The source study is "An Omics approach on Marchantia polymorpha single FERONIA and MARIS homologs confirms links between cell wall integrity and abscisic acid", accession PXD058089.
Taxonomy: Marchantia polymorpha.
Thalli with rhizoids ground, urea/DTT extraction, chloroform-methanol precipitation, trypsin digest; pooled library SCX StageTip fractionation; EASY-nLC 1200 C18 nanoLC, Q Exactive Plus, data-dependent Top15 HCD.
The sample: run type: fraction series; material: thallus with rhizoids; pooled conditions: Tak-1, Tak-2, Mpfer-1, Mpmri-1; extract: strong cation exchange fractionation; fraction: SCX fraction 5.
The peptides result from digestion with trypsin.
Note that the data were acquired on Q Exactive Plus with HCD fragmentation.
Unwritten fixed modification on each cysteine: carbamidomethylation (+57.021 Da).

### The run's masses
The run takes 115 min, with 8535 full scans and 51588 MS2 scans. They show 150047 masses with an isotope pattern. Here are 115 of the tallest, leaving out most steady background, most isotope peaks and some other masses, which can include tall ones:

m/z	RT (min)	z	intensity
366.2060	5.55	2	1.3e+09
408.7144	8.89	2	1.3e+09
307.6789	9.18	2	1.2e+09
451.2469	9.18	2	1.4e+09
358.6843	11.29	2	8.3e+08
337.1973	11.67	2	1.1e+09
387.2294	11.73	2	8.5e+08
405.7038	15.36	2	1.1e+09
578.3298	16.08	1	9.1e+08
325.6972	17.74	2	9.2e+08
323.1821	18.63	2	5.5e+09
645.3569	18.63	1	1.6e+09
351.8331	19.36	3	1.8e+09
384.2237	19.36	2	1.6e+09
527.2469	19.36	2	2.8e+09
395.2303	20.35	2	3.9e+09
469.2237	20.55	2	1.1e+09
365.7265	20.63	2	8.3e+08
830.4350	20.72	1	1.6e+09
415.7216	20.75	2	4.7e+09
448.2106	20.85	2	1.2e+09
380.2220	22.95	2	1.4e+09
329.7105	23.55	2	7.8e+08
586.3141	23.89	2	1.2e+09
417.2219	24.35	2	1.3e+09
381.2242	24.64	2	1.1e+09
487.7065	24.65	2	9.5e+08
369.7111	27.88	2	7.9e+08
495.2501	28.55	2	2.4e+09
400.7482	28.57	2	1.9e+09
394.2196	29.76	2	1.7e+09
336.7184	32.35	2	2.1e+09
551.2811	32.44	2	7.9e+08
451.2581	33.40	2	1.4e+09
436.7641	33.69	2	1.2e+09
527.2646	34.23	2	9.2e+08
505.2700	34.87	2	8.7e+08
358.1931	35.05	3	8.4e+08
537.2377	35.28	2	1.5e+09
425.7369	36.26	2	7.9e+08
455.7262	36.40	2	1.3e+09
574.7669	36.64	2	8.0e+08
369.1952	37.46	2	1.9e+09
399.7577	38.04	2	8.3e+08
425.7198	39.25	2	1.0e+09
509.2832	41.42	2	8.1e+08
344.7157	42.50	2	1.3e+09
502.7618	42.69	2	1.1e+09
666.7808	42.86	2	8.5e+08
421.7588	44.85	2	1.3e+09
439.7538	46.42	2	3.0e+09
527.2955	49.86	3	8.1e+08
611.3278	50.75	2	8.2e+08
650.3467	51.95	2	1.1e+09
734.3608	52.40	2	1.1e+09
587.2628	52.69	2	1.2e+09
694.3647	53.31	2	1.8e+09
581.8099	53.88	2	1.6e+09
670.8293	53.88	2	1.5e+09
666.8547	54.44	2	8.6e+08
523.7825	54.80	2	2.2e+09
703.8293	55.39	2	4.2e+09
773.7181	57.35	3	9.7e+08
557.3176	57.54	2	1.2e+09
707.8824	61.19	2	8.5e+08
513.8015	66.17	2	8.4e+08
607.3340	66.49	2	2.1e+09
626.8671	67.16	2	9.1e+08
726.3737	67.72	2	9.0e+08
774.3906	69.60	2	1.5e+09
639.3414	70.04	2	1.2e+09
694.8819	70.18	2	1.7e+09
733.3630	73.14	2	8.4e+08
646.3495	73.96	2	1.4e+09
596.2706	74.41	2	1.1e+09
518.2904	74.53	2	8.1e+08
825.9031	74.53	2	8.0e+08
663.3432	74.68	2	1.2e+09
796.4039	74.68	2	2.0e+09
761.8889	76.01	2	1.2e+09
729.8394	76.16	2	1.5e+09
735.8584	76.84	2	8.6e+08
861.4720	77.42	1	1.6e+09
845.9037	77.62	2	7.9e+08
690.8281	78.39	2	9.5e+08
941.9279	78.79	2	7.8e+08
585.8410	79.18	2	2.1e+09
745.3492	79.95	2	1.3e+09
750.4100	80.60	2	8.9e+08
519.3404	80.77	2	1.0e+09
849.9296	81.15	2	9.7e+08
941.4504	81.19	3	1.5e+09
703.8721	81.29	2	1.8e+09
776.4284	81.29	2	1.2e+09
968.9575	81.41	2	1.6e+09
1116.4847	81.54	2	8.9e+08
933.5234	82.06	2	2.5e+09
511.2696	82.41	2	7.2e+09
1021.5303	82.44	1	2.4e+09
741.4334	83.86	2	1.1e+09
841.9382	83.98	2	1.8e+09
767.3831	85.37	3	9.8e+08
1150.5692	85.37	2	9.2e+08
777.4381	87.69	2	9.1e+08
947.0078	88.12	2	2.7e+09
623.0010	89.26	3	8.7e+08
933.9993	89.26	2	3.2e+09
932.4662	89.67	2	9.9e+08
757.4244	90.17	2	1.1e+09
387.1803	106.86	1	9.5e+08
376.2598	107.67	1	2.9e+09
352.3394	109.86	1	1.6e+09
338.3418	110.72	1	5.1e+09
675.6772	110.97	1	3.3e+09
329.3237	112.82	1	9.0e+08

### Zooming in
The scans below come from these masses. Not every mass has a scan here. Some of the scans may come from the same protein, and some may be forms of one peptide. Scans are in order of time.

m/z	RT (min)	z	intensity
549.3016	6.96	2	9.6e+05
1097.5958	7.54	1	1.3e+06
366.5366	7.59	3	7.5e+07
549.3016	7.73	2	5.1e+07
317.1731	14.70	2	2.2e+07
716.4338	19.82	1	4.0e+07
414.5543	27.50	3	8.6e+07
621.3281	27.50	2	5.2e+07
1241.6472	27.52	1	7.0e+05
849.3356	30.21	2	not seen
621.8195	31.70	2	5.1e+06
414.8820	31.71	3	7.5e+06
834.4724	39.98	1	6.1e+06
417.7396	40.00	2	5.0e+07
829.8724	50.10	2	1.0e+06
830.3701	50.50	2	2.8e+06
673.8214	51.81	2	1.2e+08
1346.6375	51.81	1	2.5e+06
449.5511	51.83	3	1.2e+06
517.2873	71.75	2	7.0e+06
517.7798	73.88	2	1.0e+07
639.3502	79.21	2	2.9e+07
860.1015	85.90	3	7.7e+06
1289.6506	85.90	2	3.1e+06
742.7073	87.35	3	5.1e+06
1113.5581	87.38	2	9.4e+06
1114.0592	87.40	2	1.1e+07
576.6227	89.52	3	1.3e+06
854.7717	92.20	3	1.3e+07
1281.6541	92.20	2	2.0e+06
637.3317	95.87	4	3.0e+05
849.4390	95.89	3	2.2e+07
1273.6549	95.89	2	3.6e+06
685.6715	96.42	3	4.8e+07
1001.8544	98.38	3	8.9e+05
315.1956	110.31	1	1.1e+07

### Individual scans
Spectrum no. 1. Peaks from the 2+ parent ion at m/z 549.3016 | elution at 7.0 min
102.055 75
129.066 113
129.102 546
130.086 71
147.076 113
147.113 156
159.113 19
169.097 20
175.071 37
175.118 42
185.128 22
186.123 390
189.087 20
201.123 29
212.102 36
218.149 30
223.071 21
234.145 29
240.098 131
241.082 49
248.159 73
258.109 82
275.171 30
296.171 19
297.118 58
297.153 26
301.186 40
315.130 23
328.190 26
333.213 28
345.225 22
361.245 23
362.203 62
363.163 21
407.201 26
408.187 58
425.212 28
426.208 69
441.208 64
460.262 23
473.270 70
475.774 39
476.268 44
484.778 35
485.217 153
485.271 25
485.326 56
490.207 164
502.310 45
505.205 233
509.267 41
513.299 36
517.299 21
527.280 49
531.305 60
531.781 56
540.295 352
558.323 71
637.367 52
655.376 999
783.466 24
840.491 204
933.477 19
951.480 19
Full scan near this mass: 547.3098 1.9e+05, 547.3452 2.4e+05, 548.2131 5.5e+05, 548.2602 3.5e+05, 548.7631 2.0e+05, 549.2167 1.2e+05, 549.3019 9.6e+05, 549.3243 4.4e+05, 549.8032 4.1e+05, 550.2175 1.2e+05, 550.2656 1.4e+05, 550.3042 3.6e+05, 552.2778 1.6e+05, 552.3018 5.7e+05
Labelled peaks: y1 +K 147.113; y2 +A 218.149; y3 +G 275.171; y4 +S 362.203; y6 +PV 558.323; y7 +P 655.376; y7(2+) 328.190; y8 +K 783.466; y9 +G 840.491; y10(2+) +Q 484.778; b2 +EQ 258.109; b3 +G 315.130; b10 951.480; y1-18 129.102; y1-17 130.086; y2-17 201.123; y7-18 637.367; y10-18(2+) 475.774; y10-17(2+) 476.268; b2-18 240.098; b2-17 241.082; b3-18 297.118; b4-18 425.212; b10-18 933.477; a1 102.055; prec-18(2+) 540.295; internal-GA 129.066; internal-GK 186.123; internal-PPVSGA 509.267
Candidates, best first:
* EQGKPPVSGAK: 0.99
Protein: glutamate synthase (ferredoxin) (AXG93_3217s1470, A0A176VWF3)

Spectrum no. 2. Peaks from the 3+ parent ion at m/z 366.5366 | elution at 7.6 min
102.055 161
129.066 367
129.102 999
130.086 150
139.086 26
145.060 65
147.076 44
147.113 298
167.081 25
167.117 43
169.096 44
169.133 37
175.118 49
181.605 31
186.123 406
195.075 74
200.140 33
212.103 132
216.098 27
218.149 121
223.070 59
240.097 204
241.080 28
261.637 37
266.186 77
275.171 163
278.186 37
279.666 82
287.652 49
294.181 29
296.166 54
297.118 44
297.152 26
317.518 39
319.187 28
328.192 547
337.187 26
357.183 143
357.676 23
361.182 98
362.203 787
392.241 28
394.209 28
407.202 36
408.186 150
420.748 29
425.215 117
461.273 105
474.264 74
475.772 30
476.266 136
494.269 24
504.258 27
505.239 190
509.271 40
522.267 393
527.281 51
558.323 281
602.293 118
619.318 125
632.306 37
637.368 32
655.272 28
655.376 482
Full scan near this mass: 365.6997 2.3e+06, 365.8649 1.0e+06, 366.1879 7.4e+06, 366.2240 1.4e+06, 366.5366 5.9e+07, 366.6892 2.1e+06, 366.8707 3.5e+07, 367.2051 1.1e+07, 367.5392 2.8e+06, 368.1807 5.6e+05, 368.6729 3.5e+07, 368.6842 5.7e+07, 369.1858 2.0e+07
Same neutral mass as scan 1, in a different charge state. Recurring here: that scan's y1, y2, y3, y4, y6, y7 and y7(2+).
Labelled peaks: y1 +K 147.113; y2 +A 218.149; y3 +G 275.171; y4 +S 362.203; y4(2+) 181.605; y5 +V 461.273; y6 +P 558.323; y6(2+) 279.666; y7 +P 655.376; y7(2+) 328.192; y8(2+) +K 392.241; y9(2+) +G 420.748; y1-18 129.102; y1-17 130.086; y2-18 200.140; y7-18 637.368; y7-18(2+) 319.187; y10-18(2+) 475.772; y10-17(2+) 476.266; b2-18 240.097; b2-17 241.080; b3-18 297.118; b4-18 425.215; b5-18 522.267; b5-18(2+) 261.637; b6-18 619.318; a1 102.055; internal-GA 129.066; internal-SG 145.060; internal-GK 186.123; internal-SGA 216.098; internal-PPV 294.181; internal-PPVSGA 509.271
Candidates, best first:
* EQGKPPVSGAK: 0.99
Protein: glutamate synthase (ferredoxin) (AXG93_3217s1470, A0A176VWF3)

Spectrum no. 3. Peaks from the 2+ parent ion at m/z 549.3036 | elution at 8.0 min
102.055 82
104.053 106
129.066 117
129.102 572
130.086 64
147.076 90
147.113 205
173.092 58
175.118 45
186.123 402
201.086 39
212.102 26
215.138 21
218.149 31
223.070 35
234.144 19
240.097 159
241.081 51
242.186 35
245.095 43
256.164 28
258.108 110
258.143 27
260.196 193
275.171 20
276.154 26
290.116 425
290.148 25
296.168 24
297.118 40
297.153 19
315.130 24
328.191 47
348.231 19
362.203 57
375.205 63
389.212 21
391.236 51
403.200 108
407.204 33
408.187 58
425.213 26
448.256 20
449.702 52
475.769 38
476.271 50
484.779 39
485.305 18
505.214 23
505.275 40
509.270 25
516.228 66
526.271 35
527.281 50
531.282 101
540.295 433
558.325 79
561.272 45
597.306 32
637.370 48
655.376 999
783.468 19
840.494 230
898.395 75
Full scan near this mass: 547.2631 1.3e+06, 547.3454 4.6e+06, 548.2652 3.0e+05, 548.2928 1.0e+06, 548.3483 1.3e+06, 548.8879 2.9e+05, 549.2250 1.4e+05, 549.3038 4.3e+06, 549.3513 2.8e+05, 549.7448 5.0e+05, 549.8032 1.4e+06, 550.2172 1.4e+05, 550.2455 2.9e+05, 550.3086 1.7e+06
Same precursor as scan 1. Recurring here: scan 1's y3, y4, y6, y7, y7(2+), y8, y9 and y10(2+).
Labelled peaks: y1 +K 147.113; y2 +A 218.149; y3 +G 275.171; y4 +S 362.203; y6 +PV 558.325; y7 +P 655.376; y7(2+) 328.191; y8 +K 783.468; y9 +G 840.494; y10(2+) +Q 484.779; b2 +EQ 258.108; b3 +G 315.130; y1-18 129.102; y1-17 130.086; y3-17 258.143; y7-18 637.370; y10-18(2+) 475.769; y10-17(2+) 476.271; b2-18 240.097; b2-17 241.081; b3-18 297.118; b4-18 425.213; a1 102.055; prec-18(2+) 540.295; internal-GA 129.066; internal-GK 186.123; internal-PPVSGA 509.270
Candidates, best first:
* EQGKPPVSGAK: 0.99
Protein: glutamate synthase (ferredoxin) (AXG93_3217s1470, A0A176VWF3)

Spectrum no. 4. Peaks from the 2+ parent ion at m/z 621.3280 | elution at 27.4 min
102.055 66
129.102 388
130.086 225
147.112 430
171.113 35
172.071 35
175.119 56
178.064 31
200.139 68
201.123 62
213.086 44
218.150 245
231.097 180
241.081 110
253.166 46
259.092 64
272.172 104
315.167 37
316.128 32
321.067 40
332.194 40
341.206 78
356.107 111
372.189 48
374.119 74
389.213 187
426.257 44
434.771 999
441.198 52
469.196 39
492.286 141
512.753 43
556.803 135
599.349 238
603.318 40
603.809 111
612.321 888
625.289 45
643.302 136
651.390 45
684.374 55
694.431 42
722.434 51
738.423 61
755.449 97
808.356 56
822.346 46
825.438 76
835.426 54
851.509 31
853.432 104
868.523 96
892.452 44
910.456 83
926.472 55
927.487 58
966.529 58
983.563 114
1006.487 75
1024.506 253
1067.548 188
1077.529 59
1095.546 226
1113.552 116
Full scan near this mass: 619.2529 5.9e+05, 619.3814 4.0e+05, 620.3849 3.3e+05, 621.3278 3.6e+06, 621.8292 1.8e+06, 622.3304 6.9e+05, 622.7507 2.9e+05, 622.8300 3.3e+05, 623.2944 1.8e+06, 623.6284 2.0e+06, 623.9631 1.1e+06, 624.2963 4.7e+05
Labelled peaks: y1 +K 147.112; y2 +A 218.150; y3 +N 332.194; y4 +G 389.213; y6 +PI 599.349; y7 +R 755.449; y8 +I 868.523; y8(2+) 434.771; y9 +D 983.563; y9(2+) 492.286; y10(2+) +E 556.803; b2 +EE 259.092; b3 +D 374.119; b5 +IR 643.302; b7 +PI 853.432; b8 +G 910.456; b9 +N 1024.506; b9(2+) 512.753; b10 +A 1095.546; y1-18 129.102; y1-17 130.086; y2-18 200.139; y2-17 201.123; y3-17 315.167; y4-17 372.189; y7-17 738.423; y8-17 851.509; y8-17(2+) 426.257; y9-17 966.529; b2-18 241.081; b3-18 356.107; b4-18 469.196; b5-18 625.289; b7-18 835.426; b8-18 892.452; b9-18 1006.487; b10-18 1077.529; a1 102.055; a2 231.097; a10 1067.548; prec-18(2+) 612.321; internal-IG 171.113; internal-GN 172.071
Candidates, best first:
* EEDIRPIGNAK: 0.99
Protein: glutamate synthase (ferredoxin) (AXG93_3217s1470, A0A176VWF3)

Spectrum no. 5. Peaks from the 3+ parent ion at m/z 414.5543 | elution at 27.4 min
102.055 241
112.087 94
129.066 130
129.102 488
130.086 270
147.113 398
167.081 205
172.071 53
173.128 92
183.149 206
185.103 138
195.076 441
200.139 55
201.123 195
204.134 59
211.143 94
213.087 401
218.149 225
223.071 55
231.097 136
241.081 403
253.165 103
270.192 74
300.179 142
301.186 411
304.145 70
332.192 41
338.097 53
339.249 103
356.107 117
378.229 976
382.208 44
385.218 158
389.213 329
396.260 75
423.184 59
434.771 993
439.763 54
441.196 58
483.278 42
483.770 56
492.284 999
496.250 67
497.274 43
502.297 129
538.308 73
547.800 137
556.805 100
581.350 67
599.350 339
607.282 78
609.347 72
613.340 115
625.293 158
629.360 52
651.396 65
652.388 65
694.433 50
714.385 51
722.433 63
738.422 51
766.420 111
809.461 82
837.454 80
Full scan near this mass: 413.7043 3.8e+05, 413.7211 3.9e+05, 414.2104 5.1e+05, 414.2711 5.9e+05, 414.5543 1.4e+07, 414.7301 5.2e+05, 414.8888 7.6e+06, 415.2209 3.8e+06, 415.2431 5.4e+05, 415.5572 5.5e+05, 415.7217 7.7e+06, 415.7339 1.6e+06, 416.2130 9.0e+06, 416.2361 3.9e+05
Same neutral mass as scan 4, at another charge and at about the same time. Shared peaks include that scan's y1, y2, y3, y4, y6, y8(2+), y9(2+) and y10(2+).
Labelled peaks: y1 +K 147.113; y2 +A 218.149; y3 +N 332.192; y4 +G 389.213; y5 +I 502.297; y6 +P 599.350; y6(2+) 300.179; y7(2+) +R 378.229; y8(2+) +I 434.771; y9(2+) +D 492.284; y10(2+) +E 556.805; y1-18 129.102; y1-17 130.086; y2-18 200.139; y2-17 201.123; y7-17 738.422; y9-18(2+) 483.278; y9-17(2+) 483.770; y10-18(2+) 547.800; b2-18 241.081; b3-18 356.107; b5-18 625.293; a1 102.055; a2 231.097; internal-GN 172.071; internal-PI-28 183.149; internal-PI 211.143; internal-IR 270.192; internal-PIGN 382.208; internal-DIR 385.218; Imm-R-17 112.087
Candidates, best first:
* EEDIRPIGNAK: 0.99
Protein: glutamate synthase (ferredoxin) (AXG93_3217s1470, A0A176VWF3)

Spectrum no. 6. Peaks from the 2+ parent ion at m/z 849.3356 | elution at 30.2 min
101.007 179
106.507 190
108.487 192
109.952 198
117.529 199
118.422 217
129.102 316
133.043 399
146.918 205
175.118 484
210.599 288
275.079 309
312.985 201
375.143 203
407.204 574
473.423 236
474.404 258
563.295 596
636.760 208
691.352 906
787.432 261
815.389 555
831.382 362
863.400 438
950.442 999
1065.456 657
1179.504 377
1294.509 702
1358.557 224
Labelled peaks: y1 +R 175.118; y3 +MT 407.204; y5 +GV 563.295; y7 +GA 691.352; y9 +GD 863.400; y10 +S 950.442; y11 +D 1065.456; y12 +N 1179.504; b3 +GGC 275.079; Imm-C(cam) 133.043
Candidates, best first:
* GGCGADNDSGDGAGVMTR at M+1: 0.99
Protein: glutamate synthase (ferredoxin) (AXG93_3217s1470, A0A176VWF3)

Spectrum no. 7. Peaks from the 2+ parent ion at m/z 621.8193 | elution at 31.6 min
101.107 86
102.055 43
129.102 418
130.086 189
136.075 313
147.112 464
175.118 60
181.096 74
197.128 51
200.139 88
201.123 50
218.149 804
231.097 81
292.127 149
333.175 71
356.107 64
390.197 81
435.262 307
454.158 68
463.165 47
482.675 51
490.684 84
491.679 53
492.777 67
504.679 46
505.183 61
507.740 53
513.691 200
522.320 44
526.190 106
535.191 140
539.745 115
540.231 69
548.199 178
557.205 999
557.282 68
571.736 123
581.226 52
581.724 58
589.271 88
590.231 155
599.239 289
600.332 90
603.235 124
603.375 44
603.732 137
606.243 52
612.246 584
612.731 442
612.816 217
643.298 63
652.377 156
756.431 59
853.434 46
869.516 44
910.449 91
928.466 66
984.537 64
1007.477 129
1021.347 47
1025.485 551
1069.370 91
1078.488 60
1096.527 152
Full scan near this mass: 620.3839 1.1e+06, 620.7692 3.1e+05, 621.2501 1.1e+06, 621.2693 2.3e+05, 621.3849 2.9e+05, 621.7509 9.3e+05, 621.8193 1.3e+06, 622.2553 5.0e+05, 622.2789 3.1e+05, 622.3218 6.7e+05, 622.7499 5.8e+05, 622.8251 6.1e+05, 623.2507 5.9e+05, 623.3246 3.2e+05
Compared with scan 4, the neutral mass is about 0.98 Da heavier. Recurring here: that scan's b5, b7, b8, y1 and y2. Shifted by that mass: that scan's b9 to 1025.485, b10 to 1096.527, y3 to 333.175, y4 to 390.197, y6 to 600.332.
Labelled peaks: y1 +K 147.112; y2 +A 218.149; y3 +N[Deamidated] 333.175; y4 +G 390.197; y6 +PI 600.332; y7 +R 756.431; y8 +I 869.516; y8(2+) 435.262; y9 +D 984.537; y9(2+) 492.777; b5 643.298; b7 +PI 853.434; b8 +G 910.449; b9 +N[Deamidated] 1025.485; b10 +A 1096.527; y1-18 129.102; y1-17 130.086; y2-18 200.139; y2-17 201.123; b3-18 356.107; b9-18 1007.477; a1 102.055; a2 231.097; prec-18(2+) 612.816; Imm-K 101.107
Candidates, best first:
* EEDIRPIGN[Deamidated]AK: 0.99
Protein: glutamate synthase (ferredoxin) (AXG93_3217s1470, A0A176VWF3)

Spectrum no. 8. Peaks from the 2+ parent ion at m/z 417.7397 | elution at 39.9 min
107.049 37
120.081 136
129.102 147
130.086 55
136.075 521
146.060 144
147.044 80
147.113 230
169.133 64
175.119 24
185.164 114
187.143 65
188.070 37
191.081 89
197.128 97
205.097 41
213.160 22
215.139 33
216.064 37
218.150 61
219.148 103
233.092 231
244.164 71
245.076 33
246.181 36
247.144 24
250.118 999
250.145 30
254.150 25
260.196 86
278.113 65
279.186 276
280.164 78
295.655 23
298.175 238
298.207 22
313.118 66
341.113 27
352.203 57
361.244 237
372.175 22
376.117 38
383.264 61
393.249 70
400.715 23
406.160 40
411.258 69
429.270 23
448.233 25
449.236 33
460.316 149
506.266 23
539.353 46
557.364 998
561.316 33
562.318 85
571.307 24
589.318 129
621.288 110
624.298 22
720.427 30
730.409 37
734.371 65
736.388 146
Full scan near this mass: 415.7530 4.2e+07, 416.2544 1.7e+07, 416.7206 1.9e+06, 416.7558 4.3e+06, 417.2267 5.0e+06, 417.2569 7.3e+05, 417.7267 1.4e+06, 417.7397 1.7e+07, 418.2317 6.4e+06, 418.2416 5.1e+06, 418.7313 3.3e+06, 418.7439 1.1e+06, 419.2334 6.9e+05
Labelled peaks: y1 +K 147.113; y2 +I 260.196; y3 +T 361.244; y4 +V 460.316; y5 +P 557.364; y5(2+) 279.186; y6 +Y 720.427; b2 +NY 278.113; y1-18 129.102; y1-17 130.086; y5-18 539.353; y6-17(2+) 352.203; a2 250.118; internal-PV-28 169.133; internal-TI-28 187.143; internal-PV 197.128; internal-TI 215.139; internal-PVT-18 280.164; internal-PVT 298.175; internal-PVTI 411.258; Imm-Y 136.075
Candidates, best first:
* NYPVTIK: 0.99
Protein: MD-2-related lipid-recognition domain-containing protein (AXG93_2381s1300, A0A176VNE0)

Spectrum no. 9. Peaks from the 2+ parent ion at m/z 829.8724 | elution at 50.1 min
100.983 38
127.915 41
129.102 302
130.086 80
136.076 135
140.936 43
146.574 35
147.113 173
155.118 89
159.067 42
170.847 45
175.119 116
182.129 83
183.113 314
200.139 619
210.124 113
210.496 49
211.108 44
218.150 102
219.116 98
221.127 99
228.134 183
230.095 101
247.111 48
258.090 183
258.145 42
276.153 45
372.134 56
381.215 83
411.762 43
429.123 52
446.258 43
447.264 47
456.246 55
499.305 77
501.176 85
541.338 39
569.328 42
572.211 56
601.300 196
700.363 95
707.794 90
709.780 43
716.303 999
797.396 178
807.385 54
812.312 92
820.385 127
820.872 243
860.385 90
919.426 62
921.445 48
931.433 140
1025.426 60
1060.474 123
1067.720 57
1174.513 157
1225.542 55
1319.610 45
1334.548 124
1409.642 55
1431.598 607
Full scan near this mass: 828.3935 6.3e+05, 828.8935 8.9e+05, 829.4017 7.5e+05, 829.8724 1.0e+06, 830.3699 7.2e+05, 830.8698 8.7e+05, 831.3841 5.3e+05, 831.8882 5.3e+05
Labelled peaks: y1 +K 147.113; y2 +A 218.150; y3 +Y 381.215; y5 +GY 601.300; y6 +V 700.363; y7 +C 860.385; y8 +A 931.433; y9 +E 1060.474; y10 +N 1174.513; y11 +C 1334.548; y12 +P 1431.598; y12(2+) 716.303; b2 +QV 228.134; y1-18 129.102; y1-17 130.086; y12-17(2+) 707.794; b2-18 210.124; b2-17 211.108; a2 200.139; prec-18(2+) 820.872; internal-PC-28 230.095; internal-PC 258.090; internal-PCN 372.134; internal-PCNE 501.176; internal-PCNEA 572.211; Imm-Y 136.076
Candidates, best first:
* QVPCNEACVGYYAK: 0.99
Protein: glutamate synthase (ferredoxin) (AXG93_3217s1470, A0A176VWF3)

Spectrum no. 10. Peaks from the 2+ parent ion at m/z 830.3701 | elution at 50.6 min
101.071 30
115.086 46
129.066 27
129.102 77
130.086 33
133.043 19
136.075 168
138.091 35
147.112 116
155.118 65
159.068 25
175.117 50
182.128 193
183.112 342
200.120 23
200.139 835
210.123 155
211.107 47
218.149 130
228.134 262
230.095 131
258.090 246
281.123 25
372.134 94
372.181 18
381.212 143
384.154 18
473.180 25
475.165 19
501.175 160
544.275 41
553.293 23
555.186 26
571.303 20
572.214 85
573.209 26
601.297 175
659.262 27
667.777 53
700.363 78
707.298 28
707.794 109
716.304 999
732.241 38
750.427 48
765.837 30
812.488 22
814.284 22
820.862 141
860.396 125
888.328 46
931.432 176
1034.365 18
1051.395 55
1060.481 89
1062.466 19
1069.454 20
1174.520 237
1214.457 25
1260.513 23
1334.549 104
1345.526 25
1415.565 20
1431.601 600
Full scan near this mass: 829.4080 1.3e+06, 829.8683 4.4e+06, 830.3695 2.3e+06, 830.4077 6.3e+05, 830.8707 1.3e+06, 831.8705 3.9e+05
Labelled peaks: y1 +K 147.112; y2 +A 218.149; y3 +Y 381.212; y4 +Y 544.275; y5 +G 601.297; y6 +V 700.363; y7 +C 860.396; y8 +A 931.432; y9 +E 1060.481; y10 +N 1174.520; y11 +C 1334.549; y11(2+) 667.777; y12 +P 1431.601; y12(2+) 716.304; y13(2+) +V 765.837; b2 +QV 228.134; y1-18 129.102; y1-17 130.086; y11-17(2+) 659.262; y12-18(2+) 707.298; y12-17(2+) 707.794; b2-18 210.123; b2-17 211.107; b11-18 1260.513; a1 101.071; a2 200.139; prec-18(2+) 820.862; internal-PC-28 230.095; internal-PC 258.090; internal-PCN 372.134; internal-GYY 384.154; internal-PCNE 501.175; internal-PCNEA 572.214; internal-PCNEAC 732.241; Imm-C(cam) 133.043; Imm-Y 136.075
Candidates, best first:
* QVPCNEACVGYYAK at M+1: 0.99
Protein: glutamate synthase (ferredoxin) (AXG93_3217s1470, A0A176VWF3)

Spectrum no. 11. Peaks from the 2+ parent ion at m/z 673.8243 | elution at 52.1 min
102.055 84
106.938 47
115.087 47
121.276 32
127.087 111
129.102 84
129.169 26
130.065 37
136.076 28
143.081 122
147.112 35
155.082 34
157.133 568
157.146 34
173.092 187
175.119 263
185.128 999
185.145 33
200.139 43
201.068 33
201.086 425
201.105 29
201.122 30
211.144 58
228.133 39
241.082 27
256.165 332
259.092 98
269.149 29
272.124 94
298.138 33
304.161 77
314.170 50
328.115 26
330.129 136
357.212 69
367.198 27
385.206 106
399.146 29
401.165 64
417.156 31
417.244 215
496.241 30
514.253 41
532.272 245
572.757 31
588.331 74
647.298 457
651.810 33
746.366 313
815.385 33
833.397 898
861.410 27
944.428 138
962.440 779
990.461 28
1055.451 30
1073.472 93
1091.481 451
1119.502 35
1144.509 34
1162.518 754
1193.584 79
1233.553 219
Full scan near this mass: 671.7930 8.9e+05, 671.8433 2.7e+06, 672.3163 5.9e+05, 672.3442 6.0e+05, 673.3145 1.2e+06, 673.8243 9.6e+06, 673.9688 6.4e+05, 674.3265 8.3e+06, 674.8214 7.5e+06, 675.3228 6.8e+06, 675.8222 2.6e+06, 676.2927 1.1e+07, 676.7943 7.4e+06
Labelled peaks: y1 +R 175.119; y2 +E 304.161; y3 +I 417.244; y4 +D 532.272; y5 +D 647.298; y6 +V 746.366; y7 +S 833.397; y8 +E 962.440; y9 +E 1091.481; y10 +A 1162.518; y11 +A 1233.553; b2 +LA 185.128; b3 +A 256.165; b4 +E 385.206; b5 +E 514.253; y8-18 944.428; y9-18 1073.472; y10-18 1144.509; y10-18(2+) 572.757; b4-18 367.198; b5-18 496.241; a2 157.133; a4 357.212; internal-AA-28 115.087; internal-AA 143.081; internal-AE-28 173.092; internal-AE 201.086; internal-EE-18 241.082; internal-EE 259.092; internal-AAE 272.124; internal-AEE 330.129; internal-AAEE 401.165; Imm-E 102.055
Candidates, best first:
* LAAEESVDDIER: 0.99
Protein: glutamate synthase (ferredoxin) (AXG93_3217s1470, A0A176VWF3)

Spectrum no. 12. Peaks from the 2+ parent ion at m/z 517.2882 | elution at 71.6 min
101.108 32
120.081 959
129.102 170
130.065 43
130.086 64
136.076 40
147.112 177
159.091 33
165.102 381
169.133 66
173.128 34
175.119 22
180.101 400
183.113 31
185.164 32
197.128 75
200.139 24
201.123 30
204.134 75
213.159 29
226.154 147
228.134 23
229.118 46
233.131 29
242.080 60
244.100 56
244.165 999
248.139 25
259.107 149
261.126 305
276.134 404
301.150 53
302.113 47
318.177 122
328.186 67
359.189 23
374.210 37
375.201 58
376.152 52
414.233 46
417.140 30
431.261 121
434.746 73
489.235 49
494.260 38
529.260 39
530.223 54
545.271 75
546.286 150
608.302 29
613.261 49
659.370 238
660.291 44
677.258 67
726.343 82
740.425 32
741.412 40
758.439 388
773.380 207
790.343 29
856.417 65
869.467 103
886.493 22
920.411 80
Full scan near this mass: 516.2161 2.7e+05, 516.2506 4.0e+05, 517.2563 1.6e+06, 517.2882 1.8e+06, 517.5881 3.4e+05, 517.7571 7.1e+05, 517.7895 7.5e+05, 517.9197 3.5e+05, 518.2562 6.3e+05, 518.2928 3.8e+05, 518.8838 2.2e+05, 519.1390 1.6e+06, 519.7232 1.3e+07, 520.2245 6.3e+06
Labelled peaks: y1 +K 147.112; y2 +G 204.134; y3 +N 318.177; y4 +L 431.261; y5 +D 546.286; y6 +L 659.370; y7 +V 758.439; y8 +Q 886.493; b2 +FQ 276.134; b3 +V 375.201; y1-18 129.102; y1-17 130.086; y3-17 301.150; y4-17 414.233; y5-17 529.260; y7-18 740.425; y7-17 741.412; y8-18(2+) 434.746; b2-17 259.107; a2 248.139; internal-VL-28 185.164; internal-QV-28 200.139; internal-LD-28 201.123; internal-VL 213.159; internal-QV 228.134; internal-LD 229.118; internal-VLD 328.186; Imm-K 101.108; Imm-F 120.081
Candidates, best first:
* FQVLDLNGK: 0.99
Protein: MD-2-related lipid-recognition domain-containing protein (AXG93_2381s1300, A0A176VNE0)
Probable co-eluting peptide: IM[Oxidation]LDWDPK/2 at m/z 517.26, with y2 244.165; b2 261.126; y3 359.189; b3 374.210; b4 489.235; y4 545.271; y6 773.380; b6 790.343; y7 920.411

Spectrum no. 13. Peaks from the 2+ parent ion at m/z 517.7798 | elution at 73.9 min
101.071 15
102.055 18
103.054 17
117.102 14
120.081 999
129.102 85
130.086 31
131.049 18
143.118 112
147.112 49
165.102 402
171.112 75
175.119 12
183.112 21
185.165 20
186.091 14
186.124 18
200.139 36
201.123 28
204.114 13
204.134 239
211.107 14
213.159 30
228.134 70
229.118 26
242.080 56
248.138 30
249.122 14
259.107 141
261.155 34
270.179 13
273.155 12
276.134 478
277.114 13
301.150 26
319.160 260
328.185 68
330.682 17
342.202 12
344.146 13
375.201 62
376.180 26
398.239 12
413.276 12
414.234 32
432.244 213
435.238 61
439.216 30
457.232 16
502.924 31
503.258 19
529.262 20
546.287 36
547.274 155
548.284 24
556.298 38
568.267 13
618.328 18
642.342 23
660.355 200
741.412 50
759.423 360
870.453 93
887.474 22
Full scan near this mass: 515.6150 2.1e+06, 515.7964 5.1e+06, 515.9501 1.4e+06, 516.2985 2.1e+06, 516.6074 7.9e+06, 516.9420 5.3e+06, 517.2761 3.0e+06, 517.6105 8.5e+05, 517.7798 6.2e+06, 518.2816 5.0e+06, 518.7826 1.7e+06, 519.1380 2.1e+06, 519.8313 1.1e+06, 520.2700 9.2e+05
Compared with scan 12, this peptide measures about 0.98 Da heavier. Recurring here: that scan's b2, b3, y1 and y2. Moved by the same mass: that scan's y3 to 319.160, y4 to 432.244, y5 to 547.274, y6 to 660.355, y7 to 759.423.
Labelled peaks: y1 +K 147.112; y2 +G 204.134; y3 +N[Deamidated] 319.160; y4 +L 432.244; y5 +D 547.274; y6 +L 660.355; y6(2+) 330.682; y7 +V 759.423; y8 +Q 887.474; b2 +FQ 276.134; b3 +V 375.201; y1-18 129.102; y1-17 130.086; y2-18 186.124; y3-18 301.150; y4-18 414.234; y5-18 529.262; y6-18 642.342; y7-18 741.412; y8-18(2+) 435.238; b2-17 259.107; a2 248.138; internal-VL-28 185.165; internal-QV-28 200.139; internal-LD-28 201.123; internal-VL 213.159; internal-QV 228.134; internal-LD 229.118; internal-VLD 328.185; internal-LDL 342.202; internal-DLN[Deamidated] 344.146; internal-LDLN[Deamidated] 457.232; Imm-Q 101.071; Imm-F 120.081
Candidates, best first:
* FQVLDLN[Deamidated]GK: 0.99
Protein: MD-2-related lipid-recognition domain-containing protein (AXG93_2381s1300, A0A176VNE0)

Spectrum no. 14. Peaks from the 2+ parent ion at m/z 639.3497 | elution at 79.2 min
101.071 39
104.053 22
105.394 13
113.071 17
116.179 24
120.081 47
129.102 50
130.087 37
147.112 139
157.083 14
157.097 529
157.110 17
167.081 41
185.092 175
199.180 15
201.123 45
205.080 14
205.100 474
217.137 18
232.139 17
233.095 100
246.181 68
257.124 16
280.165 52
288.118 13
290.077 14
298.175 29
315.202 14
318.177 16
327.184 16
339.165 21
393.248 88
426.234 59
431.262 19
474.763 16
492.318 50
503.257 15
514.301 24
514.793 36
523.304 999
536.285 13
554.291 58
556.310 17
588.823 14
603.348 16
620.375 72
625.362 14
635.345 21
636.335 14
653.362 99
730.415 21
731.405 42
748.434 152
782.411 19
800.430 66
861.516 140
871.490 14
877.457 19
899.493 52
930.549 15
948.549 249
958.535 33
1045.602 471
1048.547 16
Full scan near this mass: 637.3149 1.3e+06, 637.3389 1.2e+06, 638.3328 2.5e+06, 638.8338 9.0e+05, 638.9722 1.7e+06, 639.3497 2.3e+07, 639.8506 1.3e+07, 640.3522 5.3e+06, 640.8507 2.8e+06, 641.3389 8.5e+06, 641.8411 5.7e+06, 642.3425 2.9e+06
Labelled peaks: y1 +K 147.112; y2 +V 246.181; y3 +F 393.248; y4 +V 492.318; y5 +Q 620.375; y6 +Q 748.434; y7 +I 861.516; y7(2+) 431.262; y8 +S 948.549; y9 +P 1045.602; y9(2+) 523.304; y10(2+) +M 588.823; b2 +TM 233.095; y1-18 129.102; y1-17 130.087; y5-17 603.348; y6-17 731.405; y9-18(2+) 514.301; y9-17(2+) 514.793; a2 205.100; internal-PS-28 157.097; internal-PS-18 167.081; internal-PS 185.092; internal-SI 201.123; internal-QQ 257.124; internal-PSI-18 280.165; internal-PSI 298.175; internal-PSIQ 426.234; internal-QQVF 503.257; internal-PSIQQ 554.291; internal-PSIQQV 653.362; Imm-Q 101.071; Imm-M 104.053; Imm-F 120.081
Candidates, best first:
* TMPSIQQVFVK: 0.99
Protein: glutamate synthase (ferredoxin) (AXG93_3217s1470, A0A176VWF3)

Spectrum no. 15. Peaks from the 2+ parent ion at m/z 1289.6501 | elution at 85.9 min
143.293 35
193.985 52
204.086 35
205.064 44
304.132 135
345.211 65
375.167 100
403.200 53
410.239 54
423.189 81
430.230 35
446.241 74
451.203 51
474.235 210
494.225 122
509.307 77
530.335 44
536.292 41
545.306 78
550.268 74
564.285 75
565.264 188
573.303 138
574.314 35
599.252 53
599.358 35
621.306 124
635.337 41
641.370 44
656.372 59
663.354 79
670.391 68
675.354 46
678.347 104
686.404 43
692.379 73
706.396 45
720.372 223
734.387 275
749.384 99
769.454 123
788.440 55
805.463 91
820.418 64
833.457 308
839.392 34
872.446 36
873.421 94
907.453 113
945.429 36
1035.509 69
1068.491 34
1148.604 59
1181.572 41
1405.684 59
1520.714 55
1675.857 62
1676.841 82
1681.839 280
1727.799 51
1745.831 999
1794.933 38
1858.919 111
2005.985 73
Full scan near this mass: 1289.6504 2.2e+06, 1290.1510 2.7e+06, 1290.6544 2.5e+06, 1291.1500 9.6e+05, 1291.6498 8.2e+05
Labelled peaks: y3 +M[Oxidation]EK 423.189; y4 +A 494.225; y5 +A 565.264; y6 +L 678.347; y7 +A 749.384; y8 +A 820.418; y9 +S 907.453; y10 +Q 1035.509; y11 +L 1148.604; y13 +EQ 1405.684; y14 +D 1520.714; y16 +PQ 1745.831; y16(2+) 873.421; y17 +L 1858.919; y18 +F 2005.985; b5 474.235; b6 +V 573.303; b7 +F 720.372; b8 +L 833.457; y4-64 430.230; y16-64 1681.839; b5-64 410.239; b6-64 509.307; b7-64 656.372; b8-64 769.454; a5 446.241; a6 545.306; a7 692.379; a8 805.463; internal-GM[Oxidation] 205.064; internal-VGM[Oxidation] 304.132; internal-AVGM[Oxidation] 375.167; internal-VGM[Oxidation]V 403.200; internal-GM[Oxidation]VF 451.203
Candidates, best first:
* VAVGM[Oxidation]VFLPQDEQLQSAALAAM[Oxidation]EK: 0.99
Protein: glutamate synthase (ferredoxin) (AXG93_3217s1470, A0A176VWF3)

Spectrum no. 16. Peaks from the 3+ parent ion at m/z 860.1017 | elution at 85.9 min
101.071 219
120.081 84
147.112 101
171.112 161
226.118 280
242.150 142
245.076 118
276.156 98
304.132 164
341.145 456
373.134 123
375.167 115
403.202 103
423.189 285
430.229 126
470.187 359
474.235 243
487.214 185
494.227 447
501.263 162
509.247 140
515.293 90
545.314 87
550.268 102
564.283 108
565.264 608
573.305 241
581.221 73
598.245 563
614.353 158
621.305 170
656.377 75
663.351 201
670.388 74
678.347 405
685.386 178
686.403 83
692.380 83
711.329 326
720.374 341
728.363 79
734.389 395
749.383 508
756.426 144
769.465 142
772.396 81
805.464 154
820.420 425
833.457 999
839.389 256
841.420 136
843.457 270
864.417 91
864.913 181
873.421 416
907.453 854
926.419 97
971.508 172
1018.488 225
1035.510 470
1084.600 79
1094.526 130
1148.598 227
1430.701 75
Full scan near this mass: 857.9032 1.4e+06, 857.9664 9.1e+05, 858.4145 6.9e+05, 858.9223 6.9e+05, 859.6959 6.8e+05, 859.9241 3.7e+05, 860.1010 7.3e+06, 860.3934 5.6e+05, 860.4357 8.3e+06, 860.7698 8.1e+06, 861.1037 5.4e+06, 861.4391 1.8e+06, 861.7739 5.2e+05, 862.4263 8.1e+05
The same neutral mass as scan 15, at another charge and at about the same time. Shared peaks include scan 15's y5, y6, y7, y8, y9, y10, y11 and y16(2+).
Labelled peaks: y1 +K 147.112; y2 +E 276.156; y3 +M[Oxidation] 423.189; y4 +A 494.227; y5 +A 565.264; y6 +L 678.347; y7 +A 749.383; y8 +A 820.420; y9 +S 907.453; y10 +Q 1035.510; y11 +L 1148.598; y16(2+) 873.421; b2 +VA 171.112; b5 +VGM[Oxidation] 474.235; b6 +V 573.305; b7 +F 720.374; b8 +L 833.457; b13 1430.701; y4-64 430.229; y5-64 501.263; y6-64 614.353; y7-64 685.386; y8-64 756.426; y9-64 843.457; y10-64 971.508; y10-17 1018.488; y11-64 1084.600; y16-64(2+) 841.420; y16-18(2+) 864.417; y16-17(2+) 864.913; b7-64 656.377; a6 545.314; a7 692.380; a8 805.464; internal-PQ 226.118; internal-QL 242.150; internal-DE 245.076; internal-VGM[Oxidation] 304.132; internal-PQD 341.145; internal-QDE 373.134; internal-AVGM[Oxidation] 375.167; internal-VGM[Oxidation]V 403.202; internal-PQDE 470.187; internal-PQDEQ 598.245; internal-PQDEQL 711.329; Imm-Q 101.071; Imm-F 120.081
Candidates, best first:
* VAVGM[Oxidation]VFLPQDEQLQSAALAAM[Oxidation]EK: 0.99
Protein: glutamate synthase (ferredoxin) (AXG93_3217s1470, A0A176VWF3)

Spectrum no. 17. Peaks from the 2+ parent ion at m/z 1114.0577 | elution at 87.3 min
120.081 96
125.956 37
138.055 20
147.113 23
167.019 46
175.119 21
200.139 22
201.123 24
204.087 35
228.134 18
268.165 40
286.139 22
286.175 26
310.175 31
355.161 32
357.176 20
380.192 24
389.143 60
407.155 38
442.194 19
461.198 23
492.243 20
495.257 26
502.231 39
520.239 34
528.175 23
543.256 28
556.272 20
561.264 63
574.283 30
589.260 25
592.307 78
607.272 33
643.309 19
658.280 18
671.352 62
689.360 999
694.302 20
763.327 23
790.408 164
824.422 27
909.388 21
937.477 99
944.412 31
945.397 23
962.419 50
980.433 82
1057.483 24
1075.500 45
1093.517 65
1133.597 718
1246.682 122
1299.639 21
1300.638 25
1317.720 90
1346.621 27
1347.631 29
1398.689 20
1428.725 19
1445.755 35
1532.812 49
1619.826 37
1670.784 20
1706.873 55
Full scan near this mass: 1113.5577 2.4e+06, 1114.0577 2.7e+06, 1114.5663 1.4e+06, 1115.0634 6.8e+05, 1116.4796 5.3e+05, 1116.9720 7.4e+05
Labelled peaks: y1 +K 147.113; y2 +Y 310.175; y4 +GQ 495.257; y5 +P 592.307; y6 +P 689.360; y7 +T 790.408; y8 +F 937.477; y10 +PV 1133.597; y11 +L 1246.682; y12 +A 1317.720; y14 +SQ 1532.812; y15 +S 1619.826; y16 +S 1706.873; b4 407.155; b5 +L 520.239; b6 +S 607.272; b7 +S 694.302; b9 +SQ 909.388; b10 +A 980.433; b11 +L 1093.517; b4-18 389.143; b5-18 502.231; b6-18 589.260; b8-18 763.327; b10-18 962.419; b11-18 1075.500; a5 492.243; internal-SL 201.123; internal-PPGQ 380.192; internal-PPGQY 543.256; Imm-F 120.081
Candidates, best first:
* GDFSLSSSQALPVFTPPGQYK at M+1: 0.99
Protein: MD-2-related lipid-recognition domain-containing protein (AXG93_2381s1300, A0A176VNE0)

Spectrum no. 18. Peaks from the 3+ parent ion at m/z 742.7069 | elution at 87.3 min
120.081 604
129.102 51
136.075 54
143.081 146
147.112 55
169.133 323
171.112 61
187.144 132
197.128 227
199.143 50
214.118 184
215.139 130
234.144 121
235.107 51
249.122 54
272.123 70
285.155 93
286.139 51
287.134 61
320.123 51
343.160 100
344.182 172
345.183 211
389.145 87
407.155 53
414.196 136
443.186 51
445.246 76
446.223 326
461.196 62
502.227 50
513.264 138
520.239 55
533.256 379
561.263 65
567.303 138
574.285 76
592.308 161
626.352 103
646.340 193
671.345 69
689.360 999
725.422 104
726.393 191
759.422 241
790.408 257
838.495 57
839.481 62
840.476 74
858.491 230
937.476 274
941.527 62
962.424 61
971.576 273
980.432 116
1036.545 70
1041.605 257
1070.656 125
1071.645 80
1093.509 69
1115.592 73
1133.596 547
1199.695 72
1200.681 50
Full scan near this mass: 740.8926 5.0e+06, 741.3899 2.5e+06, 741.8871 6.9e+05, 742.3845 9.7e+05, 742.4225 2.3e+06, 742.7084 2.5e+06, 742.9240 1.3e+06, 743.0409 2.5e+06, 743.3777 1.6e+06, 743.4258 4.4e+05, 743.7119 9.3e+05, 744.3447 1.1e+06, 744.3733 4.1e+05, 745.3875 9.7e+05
Labelled peaks: y1 +K 147.112; y5 592.308; y6 +P 689.360; y6(2+) 345.183; y7 +T 790.408; y8 +F 937.476; y9 +V 1036.545; y10 +P 1133.596; y10(2+) 567.303; b3 +GDF 320.123; b4 +S 407.155; b5 +L 520.239; b10 980.432; b11 +L 1093.509; y1-18 129.102; y10-18 1115.592; b4-18 389.145; b5-18 502.227; b10-18 962.424; internal-PV-28 169.133; internal-PV 197.128; internal-FS 235.107; internal-FT 249.122; internal-SQA 287.134; internal-PVFT 445.246; Imm-F 120.081; Imm-Y 136.075
Candidates, best first:
* GDFSLSSSQALPVFTPPGQYK: 0.99
Protein: MD-2-related lipid-recognition domain-containing protein (AXG93_2381s1300, A0A176VNE0)

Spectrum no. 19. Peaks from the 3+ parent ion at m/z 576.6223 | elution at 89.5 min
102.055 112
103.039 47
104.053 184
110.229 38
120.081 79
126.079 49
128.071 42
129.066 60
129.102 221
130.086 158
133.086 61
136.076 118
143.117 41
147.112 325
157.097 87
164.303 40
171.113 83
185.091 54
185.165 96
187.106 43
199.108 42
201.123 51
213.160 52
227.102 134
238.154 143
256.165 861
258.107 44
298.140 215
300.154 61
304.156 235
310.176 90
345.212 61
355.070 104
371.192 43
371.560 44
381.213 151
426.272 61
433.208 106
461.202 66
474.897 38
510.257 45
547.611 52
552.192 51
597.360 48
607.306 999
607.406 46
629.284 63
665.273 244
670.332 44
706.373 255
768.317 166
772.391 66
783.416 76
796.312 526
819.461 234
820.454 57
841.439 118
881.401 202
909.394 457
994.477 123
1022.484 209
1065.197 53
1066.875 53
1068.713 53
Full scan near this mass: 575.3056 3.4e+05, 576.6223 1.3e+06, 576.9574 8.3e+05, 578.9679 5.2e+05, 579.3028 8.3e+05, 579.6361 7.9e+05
Labelled peaks: y1 +K 147.112; y2 +Y 310.176; y3 +A 381.213; y4 +E 510.257; y5 +P 607.306; y5(2+) 304.156; y6 +V 706.373; y7 +L 819.461; y13(2+) 772.391; y14(3+) +P 547.611; b2 +SP 185.091; b5 +E[Cation:Na]ES 552.192; b6 +L 665.273; b7 +M 796.312; b8 +I 909.394; b9 +L 1022.484; y1-18 129.102; y1-17 130.086; a2 157.097; a7 768.317; a8 881.401; internal-LV-28 185.165; internal-PE-28 199.108; internal-SL 201.123; internal-LV 213.160; internal-PE 227.102; internal-PEA 298.140; internal-ESLM 461.202; Imm-E 102.055; Imm-M 104.053; Imm-Y 136.076
Candidates, best first:
* SPEESLMILVPEAYK + a sodium ion in place of a proton (+21.982 Da) (site open): 0.90
Protein: glutamate synthase (ferredoxin) (AXG93_3217s1470, A0A176VWF3)

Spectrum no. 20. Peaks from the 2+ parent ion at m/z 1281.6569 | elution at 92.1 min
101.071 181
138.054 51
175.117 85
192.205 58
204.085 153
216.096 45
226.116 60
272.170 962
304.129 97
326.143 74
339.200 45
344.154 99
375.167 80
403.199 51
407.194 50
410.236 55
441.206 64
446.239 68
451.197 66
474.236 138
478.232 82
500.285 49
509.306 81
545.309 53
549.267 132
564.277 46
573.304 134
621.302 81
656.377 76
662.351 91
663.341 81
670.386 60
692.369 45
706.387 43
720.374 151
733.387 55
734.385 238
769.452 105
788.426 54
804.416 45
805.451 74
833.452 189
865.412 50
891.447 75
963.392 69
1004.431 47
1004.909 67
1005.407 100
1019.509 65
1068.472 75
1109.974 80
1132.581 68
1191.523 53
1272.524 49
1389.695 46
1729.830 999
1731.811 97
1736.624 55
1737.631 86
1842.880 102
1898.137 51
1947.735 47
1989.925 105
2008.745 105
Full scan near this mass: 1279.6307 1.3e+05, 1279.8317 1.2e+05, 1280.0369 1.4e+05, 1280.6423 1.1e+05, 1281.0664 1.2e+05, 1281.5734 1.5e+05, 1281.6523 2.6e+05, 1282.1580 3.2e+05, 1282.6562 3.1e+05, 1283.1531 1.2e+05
Compared with scan 16, the neutral mass is about 15.98 Da lighter. Shared peaks include that scan's b5, b6, b7 and b8. Moved by the same mass: scan 16's y3 to 407.194, y4 to 478.232, y5 to 549.267, y6 to 662.351, y7 to 733.387.
Labelled peaks: y3 +MEK 407.194; y4 +A 478.232; y5 +A 549.267; y6 +L 662.351; y7 +A 733.387; y8 +A 804.416; y9 +S 891.447; y10 +Q 1019.509; y11 +L 1132.581; y13 +EQ 1389.695; y16 +PQD 1729.830; y16(2+) 865.412; b5 474.236; b6 +V 573.304; b7 +F 720.374; b8 +L 833.452; b5-64 410.236; b6-64 509.306; b7-64 656.377; b8-64 769.452; a5 446.239; a6 545.309; internal-VGM[Oxidation] 304.129; internal-LPQ 339.200; internal-AVGM[Oxidation] 375.167; internal-VGM[Oxidation]V 403.199; internal-GM[Oxidation]VF 451.197; Imm-Q 101.071
Candidates, best first:
* VAVGM[Oxidation]VFLPQDEQLQSAALAAMEK: 0.99
Protein: glutamate synthase (ferredoxin) (AXG93_3217s1470, A0A176VWF3)

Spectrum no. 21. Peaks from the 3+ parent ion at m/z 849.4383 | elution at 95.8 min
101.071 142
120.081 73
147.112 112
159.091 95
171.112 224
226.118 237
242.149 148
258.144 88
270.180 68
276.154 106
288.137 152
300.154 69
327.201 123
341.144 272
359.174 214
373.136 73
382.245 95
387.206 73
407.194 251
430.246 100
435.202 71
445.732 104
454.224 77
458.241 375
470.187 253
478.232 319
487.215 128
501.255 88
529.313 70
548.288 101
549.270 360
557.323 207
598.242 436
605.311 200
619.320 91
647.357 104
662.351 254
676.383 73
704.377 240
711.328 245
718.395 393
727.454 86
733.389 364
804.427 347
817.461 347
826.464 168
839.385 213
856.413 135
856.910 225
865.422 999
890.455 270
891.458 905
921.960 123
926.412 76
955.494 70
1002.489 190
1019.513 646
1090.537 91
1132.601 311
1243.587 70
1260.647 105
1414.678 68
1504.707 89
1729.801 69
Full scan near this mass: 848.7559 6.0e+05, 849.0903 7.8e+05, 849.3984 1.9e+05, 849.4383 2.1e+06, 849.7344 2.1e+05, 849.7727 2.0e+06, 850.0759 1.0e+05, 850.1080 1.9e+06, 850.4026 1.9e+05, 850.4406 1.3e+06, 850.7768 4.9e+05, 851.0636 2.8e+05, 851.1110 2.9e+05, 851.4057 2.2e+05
Relative to scan 20, this peptide measures about 16.01 Da lighter. Recurring here: that scan's y5, y6, y7, y8, y9, y10, y11 and y16(2+). Moved by the same mass: scan 20's b5 to 458.241, b7 to 704.377, b8 to 817.461.
Labelled peaks: y1 +K 147.112; y2 +E 276.154; y3 +M 407.194; y4 +A 478.232; y5 +A 549.270; y6 +L 662.351; y7 +A 733.389; y8 +A 804.427; y9 +S 891.458; y10 +Q 1019.513; y11 +L 1132.601; y12 +Q 1260.647; y16(2+) 865.422; y17(2+) +L 921.960; b2 +VA 171.112; b3 +V 270.180; b4 +G 327.201; b5 +M 458.241; b7 +VF 704.377; b8 +L 817.461; y2-18 258.144; y10-17 1002.489; y10-18(2+) 501.255; y16-18(2+) 856.413; y16-17(2+) 856.910; a5 430.246; a7 676.383; internal-PQ 226.118; internal-QL 242.149; internal-VGM 288.137; internal-PQD 341.144; internal-AVGM 359.174; internal-QDE 373.136; internal-VGMV 387.206; internal-GMVF 435.202; internal-PQDE 470.187; internal-PQDEQ 598.242; internal-PQDEQL 711.328; Imm-Q 101.071; Imm-F 120.081
Candidates, best first:
* VAVGMVFLPQDEQLQSAALAAMEK: 0.99
Protein: glutamate synthase (ferredoxin) (AXG93_3217s1470, A0A176VWF3)

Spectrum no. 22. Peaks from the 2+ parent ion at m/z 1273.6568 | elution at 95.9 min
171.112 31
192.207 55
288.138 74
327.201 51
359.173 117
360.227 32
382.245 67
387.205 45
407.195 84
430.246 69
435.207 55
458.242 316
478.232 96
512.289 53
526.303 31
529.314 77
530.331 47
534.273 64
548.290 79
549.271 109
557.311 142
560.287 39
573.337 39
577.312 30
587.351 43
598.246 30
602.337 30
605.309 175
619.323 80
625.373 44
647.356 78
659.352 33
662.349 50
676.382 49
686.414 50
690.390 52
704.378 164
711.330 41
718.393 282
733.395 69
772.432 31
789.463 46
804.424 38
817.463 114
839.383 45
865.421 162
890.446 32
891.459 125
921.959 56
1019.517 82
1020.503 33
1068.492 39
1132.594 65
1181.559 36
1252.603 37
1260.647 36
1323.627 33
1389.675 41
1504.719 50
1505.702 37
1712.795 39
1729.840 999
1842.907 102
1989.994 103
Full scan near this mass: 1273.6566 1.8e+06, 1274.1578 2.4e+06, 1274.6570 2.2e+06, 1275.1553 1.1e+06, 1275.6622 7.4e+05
The same neutral mass as scan 21, in a different charge state and at about the same time. Shared peaks include that scan's y7, y8, y9, y10, y11, y12, y16(2+) and y17(2+).
Labelled peaks: y3 +MEK 407.195; y4 +A 478.232; y5 +A 549.271; y6 +L 662.349; y7 +A 733.395; y8 +A 804.424; y9 +S 891.459; y10 +Q 1019.517; y11 +L 1132.594; y12 +Q 1260.647; y14 +DE 1504.719; y16 +PQ 1729.840; y16(2+) 865.421; y17 +L 1842.907; y17(2+) 921.959; y18 +F 1989.994; b2 +VA 171.112; b4 +VG 327.201; b5 +M 458.242; b6 +V 557.311; b7 +F 704.378; b8 +L 817.463; y16-17 1712.795; a5 430.246; a6 529.314; a7 676.382; a8 789.463; internal-VGM 288.138; internal-AVGM 359.173; internal-VFL 360.227; internal-VGMV 387.205; internal-GMVF 435.207; internal-PQDEQ 598.246; internal-PQDEQL 711.330
Candidates, best first:
* VAVGMVFLPQDEQLQSAALAAMEK: 0.99
Protein: glutamate synthase (ferredoxin) (AXG93_3217s1470, A0A176VWF3)

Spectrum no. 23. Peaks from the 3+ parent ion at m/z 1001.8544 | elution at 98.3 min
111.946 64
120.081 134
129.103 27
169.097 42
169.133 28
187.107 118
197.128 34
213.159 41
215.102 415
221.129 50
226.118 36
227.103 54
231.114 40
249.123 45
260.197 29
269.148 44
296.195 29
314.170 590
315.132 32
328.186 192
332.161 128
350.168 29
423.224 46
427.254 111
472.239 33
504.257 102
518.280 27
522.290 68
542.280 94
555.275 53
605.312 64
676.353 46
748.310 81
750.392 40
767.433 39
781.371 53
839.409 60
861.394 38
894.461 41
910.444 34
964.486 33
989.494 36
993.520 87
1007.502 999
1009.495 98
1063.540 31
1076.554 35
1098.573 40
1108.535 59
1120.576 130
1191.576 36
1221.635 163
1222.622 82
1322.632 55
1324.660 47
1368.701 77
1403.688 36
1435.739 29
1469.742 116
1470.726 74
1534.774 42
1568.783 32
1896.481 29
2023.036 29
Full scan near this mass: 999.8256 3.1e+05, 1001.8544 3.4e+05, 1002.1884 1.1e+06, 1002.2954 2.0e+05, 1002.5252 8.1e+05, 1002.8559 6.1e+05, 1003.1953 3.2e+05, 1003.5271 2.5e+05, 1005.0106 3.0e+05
Labelled peaks: y2 +LK 260.197; y4 +EE 518.280; y5 +S 605.312; y6 +A 676.353; y7 +Y 839.409; y8 +A 910.444; y9 +P 1007.502; y9(2+) 504.257; y10 +I 1120.576; y11 +T 1221.635; y12 +F 1368.701; y13 +T 1469.742; b2 +DV 215.102; b3 +V 314.170; b4 +I 427.254; b5 +D 542.280; b9 964.486; b13 1322.632; b14 +L 1435.739; b15 +V 1534.774; y1-18 129.103; y9-18 989.494; y19-17 2023.036; y23-18(2+) 1222.622; a2 187.107; internal-PA 169.097; internal-PV-28 169.133; internal-PV 197.128; internal-VI 213.159; internal-TF-28 221.129; internal-PE 227.103; internal-TF-18 231.114; internal-TF 249.123; internal-PVV 296.195; internal-VID 328.186; internal-PAY 332.161; internal-TFT 350.168; internal-PEPV 423.224; internal-PEPVV 522.290; internal-PVVSGD 555.275; Imm-F 120.081
Candidates, best first:
* DVVIDPEPVVSGDLVTFTIPAYASEELK: 0.99
Protein: MD-2-related lipid-recognition domain-containing protein (AXG93_2381s1300, A0A176VNE0)

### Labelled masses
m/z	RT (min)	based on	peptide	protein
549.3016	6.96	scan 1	EQGKPPVSGAK	glutamate synthase (ferredoxin) (A0A176VWF3)
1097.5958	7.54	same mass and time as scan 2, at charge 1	EQGKPPVSGAK	glutamate synthase (ferredoxin) (A0A176VWF3)
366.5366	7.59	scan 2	EQGKPPVSGAK	glutamate synthase (ferredoxin) (A0A176VWF3)
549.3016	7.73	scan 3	EQGKPPVSGAK	glutamate synthase (ferredoxin) (A0A176VWF3)
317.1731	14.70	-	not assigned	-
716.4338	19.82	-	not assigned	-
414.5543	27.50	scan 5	EEDIRPIGNAK	glutamate synthase (ferredoxin) (A0A176VWF3)
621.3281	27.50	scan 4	EEDIRPIGNAK	glutamate synthase (ferredoxin) (A0A176VWF3)
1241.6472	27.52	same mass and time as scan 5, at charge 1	EEDIRPIGNAK	glutamate synthase (ferredoxin) (A0A176VWF3)
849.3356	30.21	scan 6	GGCGADNDSGDGAGVMTR at M+1	glutamate synthase (ferredoxin) (A0A176VWF3)
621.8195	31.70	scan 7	EEDIRPIGN[Deamidated]AK	glutamate synthase (ferredoxin) (A0A176VWF3)
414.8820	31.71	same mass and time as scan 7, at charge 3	EEDIRPIGN[Deamidated]AK	glutamate synthase (ferredoxin) (A0A176VWF3)
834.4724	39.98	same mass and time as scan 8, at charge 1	NYPVTIK	MD-2-related lipid-recognition domain-containing protein (A0A176VNE0)
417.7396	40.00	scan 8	NYPVTIK	MD-2-related lipid-recognition domain-containing protein (A0A176VNE0)
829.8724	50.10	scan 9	QVPCNEACVGYYAK	glutamate synthase (ferredoxin) (A0A176VWF3)
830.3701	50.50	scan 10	QVPCNEACVGYYAK at M+1	glutamate synthase (ferredoxin) (A0A176VWF3)
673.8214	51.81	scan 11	LAAEESVDDIER	glutamate synthase (ferredoxin) (A0A176VWF3)
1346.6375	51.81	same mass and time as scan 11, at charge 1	LAAEESVDDIER	glutamate synthase (ferredoxin) (A0A176VWF3)
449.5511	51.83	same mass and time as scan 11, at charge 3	LAAEESVDDIER	glutamate synthase (ferredoxin) (A0A176VWF3)
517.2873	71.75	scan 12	FQVLDLNGK	MD-2-related lipid-recognition domain-containing protein (A0A176VNE0)
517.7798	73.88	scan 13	FQVLDLN[Deamidated]GK	MD-2-related lipid-recognition domain-containing protein (A0A176VNE0)
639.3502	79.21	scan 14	TMPSIQQVFVK	glutamate synthase (ferredoxin) (A0A176VWF3)
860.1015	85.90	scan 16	VAVGM[Oxidation]VFLPQDEQLQSAALAAM[Oxidation]EK	glutamate synthase (ferredoxin) (A0A176VWF3)
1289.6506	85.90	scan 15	VAVGM[Oxidation]VFLPQDEQLQSAALAAM[Oxidation]EK	glutamate synthase (ferredoxin) (A0A176VWF3)
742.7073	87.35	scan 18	GDFSLSSSQALPVFTPPGQYK	MD-2-related lipid-recognition domain-containing protein (A0A176VNE0)
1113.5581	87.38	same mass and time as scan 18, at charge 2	GDFSLSSSQALPVFTPPGQYK	MD-2-related lipid-recognition domain-containing protein (A0A176VNE0)
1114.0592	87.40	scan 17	GDFSLSSSQALPVFTPPGQYK at M+1	MD-2-related lipid-recognition domain-containing protein (A0A176VNE0)
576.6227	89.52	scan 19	SPEESLMILVPEAYK, carrying a sodium ion in place of a proton (+21.982 Da) at an undetermined site	glutamate synthase (ferredoxin) (A0A176VWF3)
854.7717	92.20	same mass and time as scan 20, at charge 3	VAVGM[Oxidation]VFLPQDEQLQSAALAAMEK	glutamate synthase (ferredoxin) (A0A176VWF3)
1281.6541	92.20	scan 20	VAVGM[Oxidation]VFLPQDEQLQSAALAAMEK	glutamate synthase (ferredoxin) (A0A176VWF3)
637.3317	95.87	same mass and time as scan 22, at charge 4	VAVGMVFLPQDEQLQSAALAAMEK	glutamate synthase (ferredoxin) (A0A176VWF3)
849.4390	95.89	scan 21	VAVGMVFLPQDEQLQSAALAAMEK	glutamate synthase (ferredoxin) (A0A176VWF3)
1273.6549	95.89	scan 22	VAVGMVFLPQDEQLQSAALAAMEK	glutamate synthase (ferredoxin) (A0A176VWF3)
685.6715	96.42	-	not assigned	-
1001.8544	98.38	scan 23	DVVIDPEPVVSGDLVTFTIPAYASEELK	MD-2-related lipid-recognition domain-containing protein (A0A176VNE0)
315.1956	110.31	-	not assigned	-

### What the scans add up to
- Scans 1, 2, 3, 4, 5, 6, 7, 9, 10, 11, 14, 15, 16, 19, 20, 21 and 22: 8 peptides of glutamate synthase (ferredoxin) (AXG93_3217s1470, A0A176VWF3). These scans cover residues 158-175, 187-221, 235-248, 250-272, 387-397 and 417-431 of its 1641 residues.
- Scans 8, 12, 13, 17, 18 and 23: 4 peptides of MD-2-related lipid-recognition domain-containing protein (AXG93_2381s1300, A0A176VNE0). These scans cover residues 35-69, 101-121 and 124-132 of its 166 residues.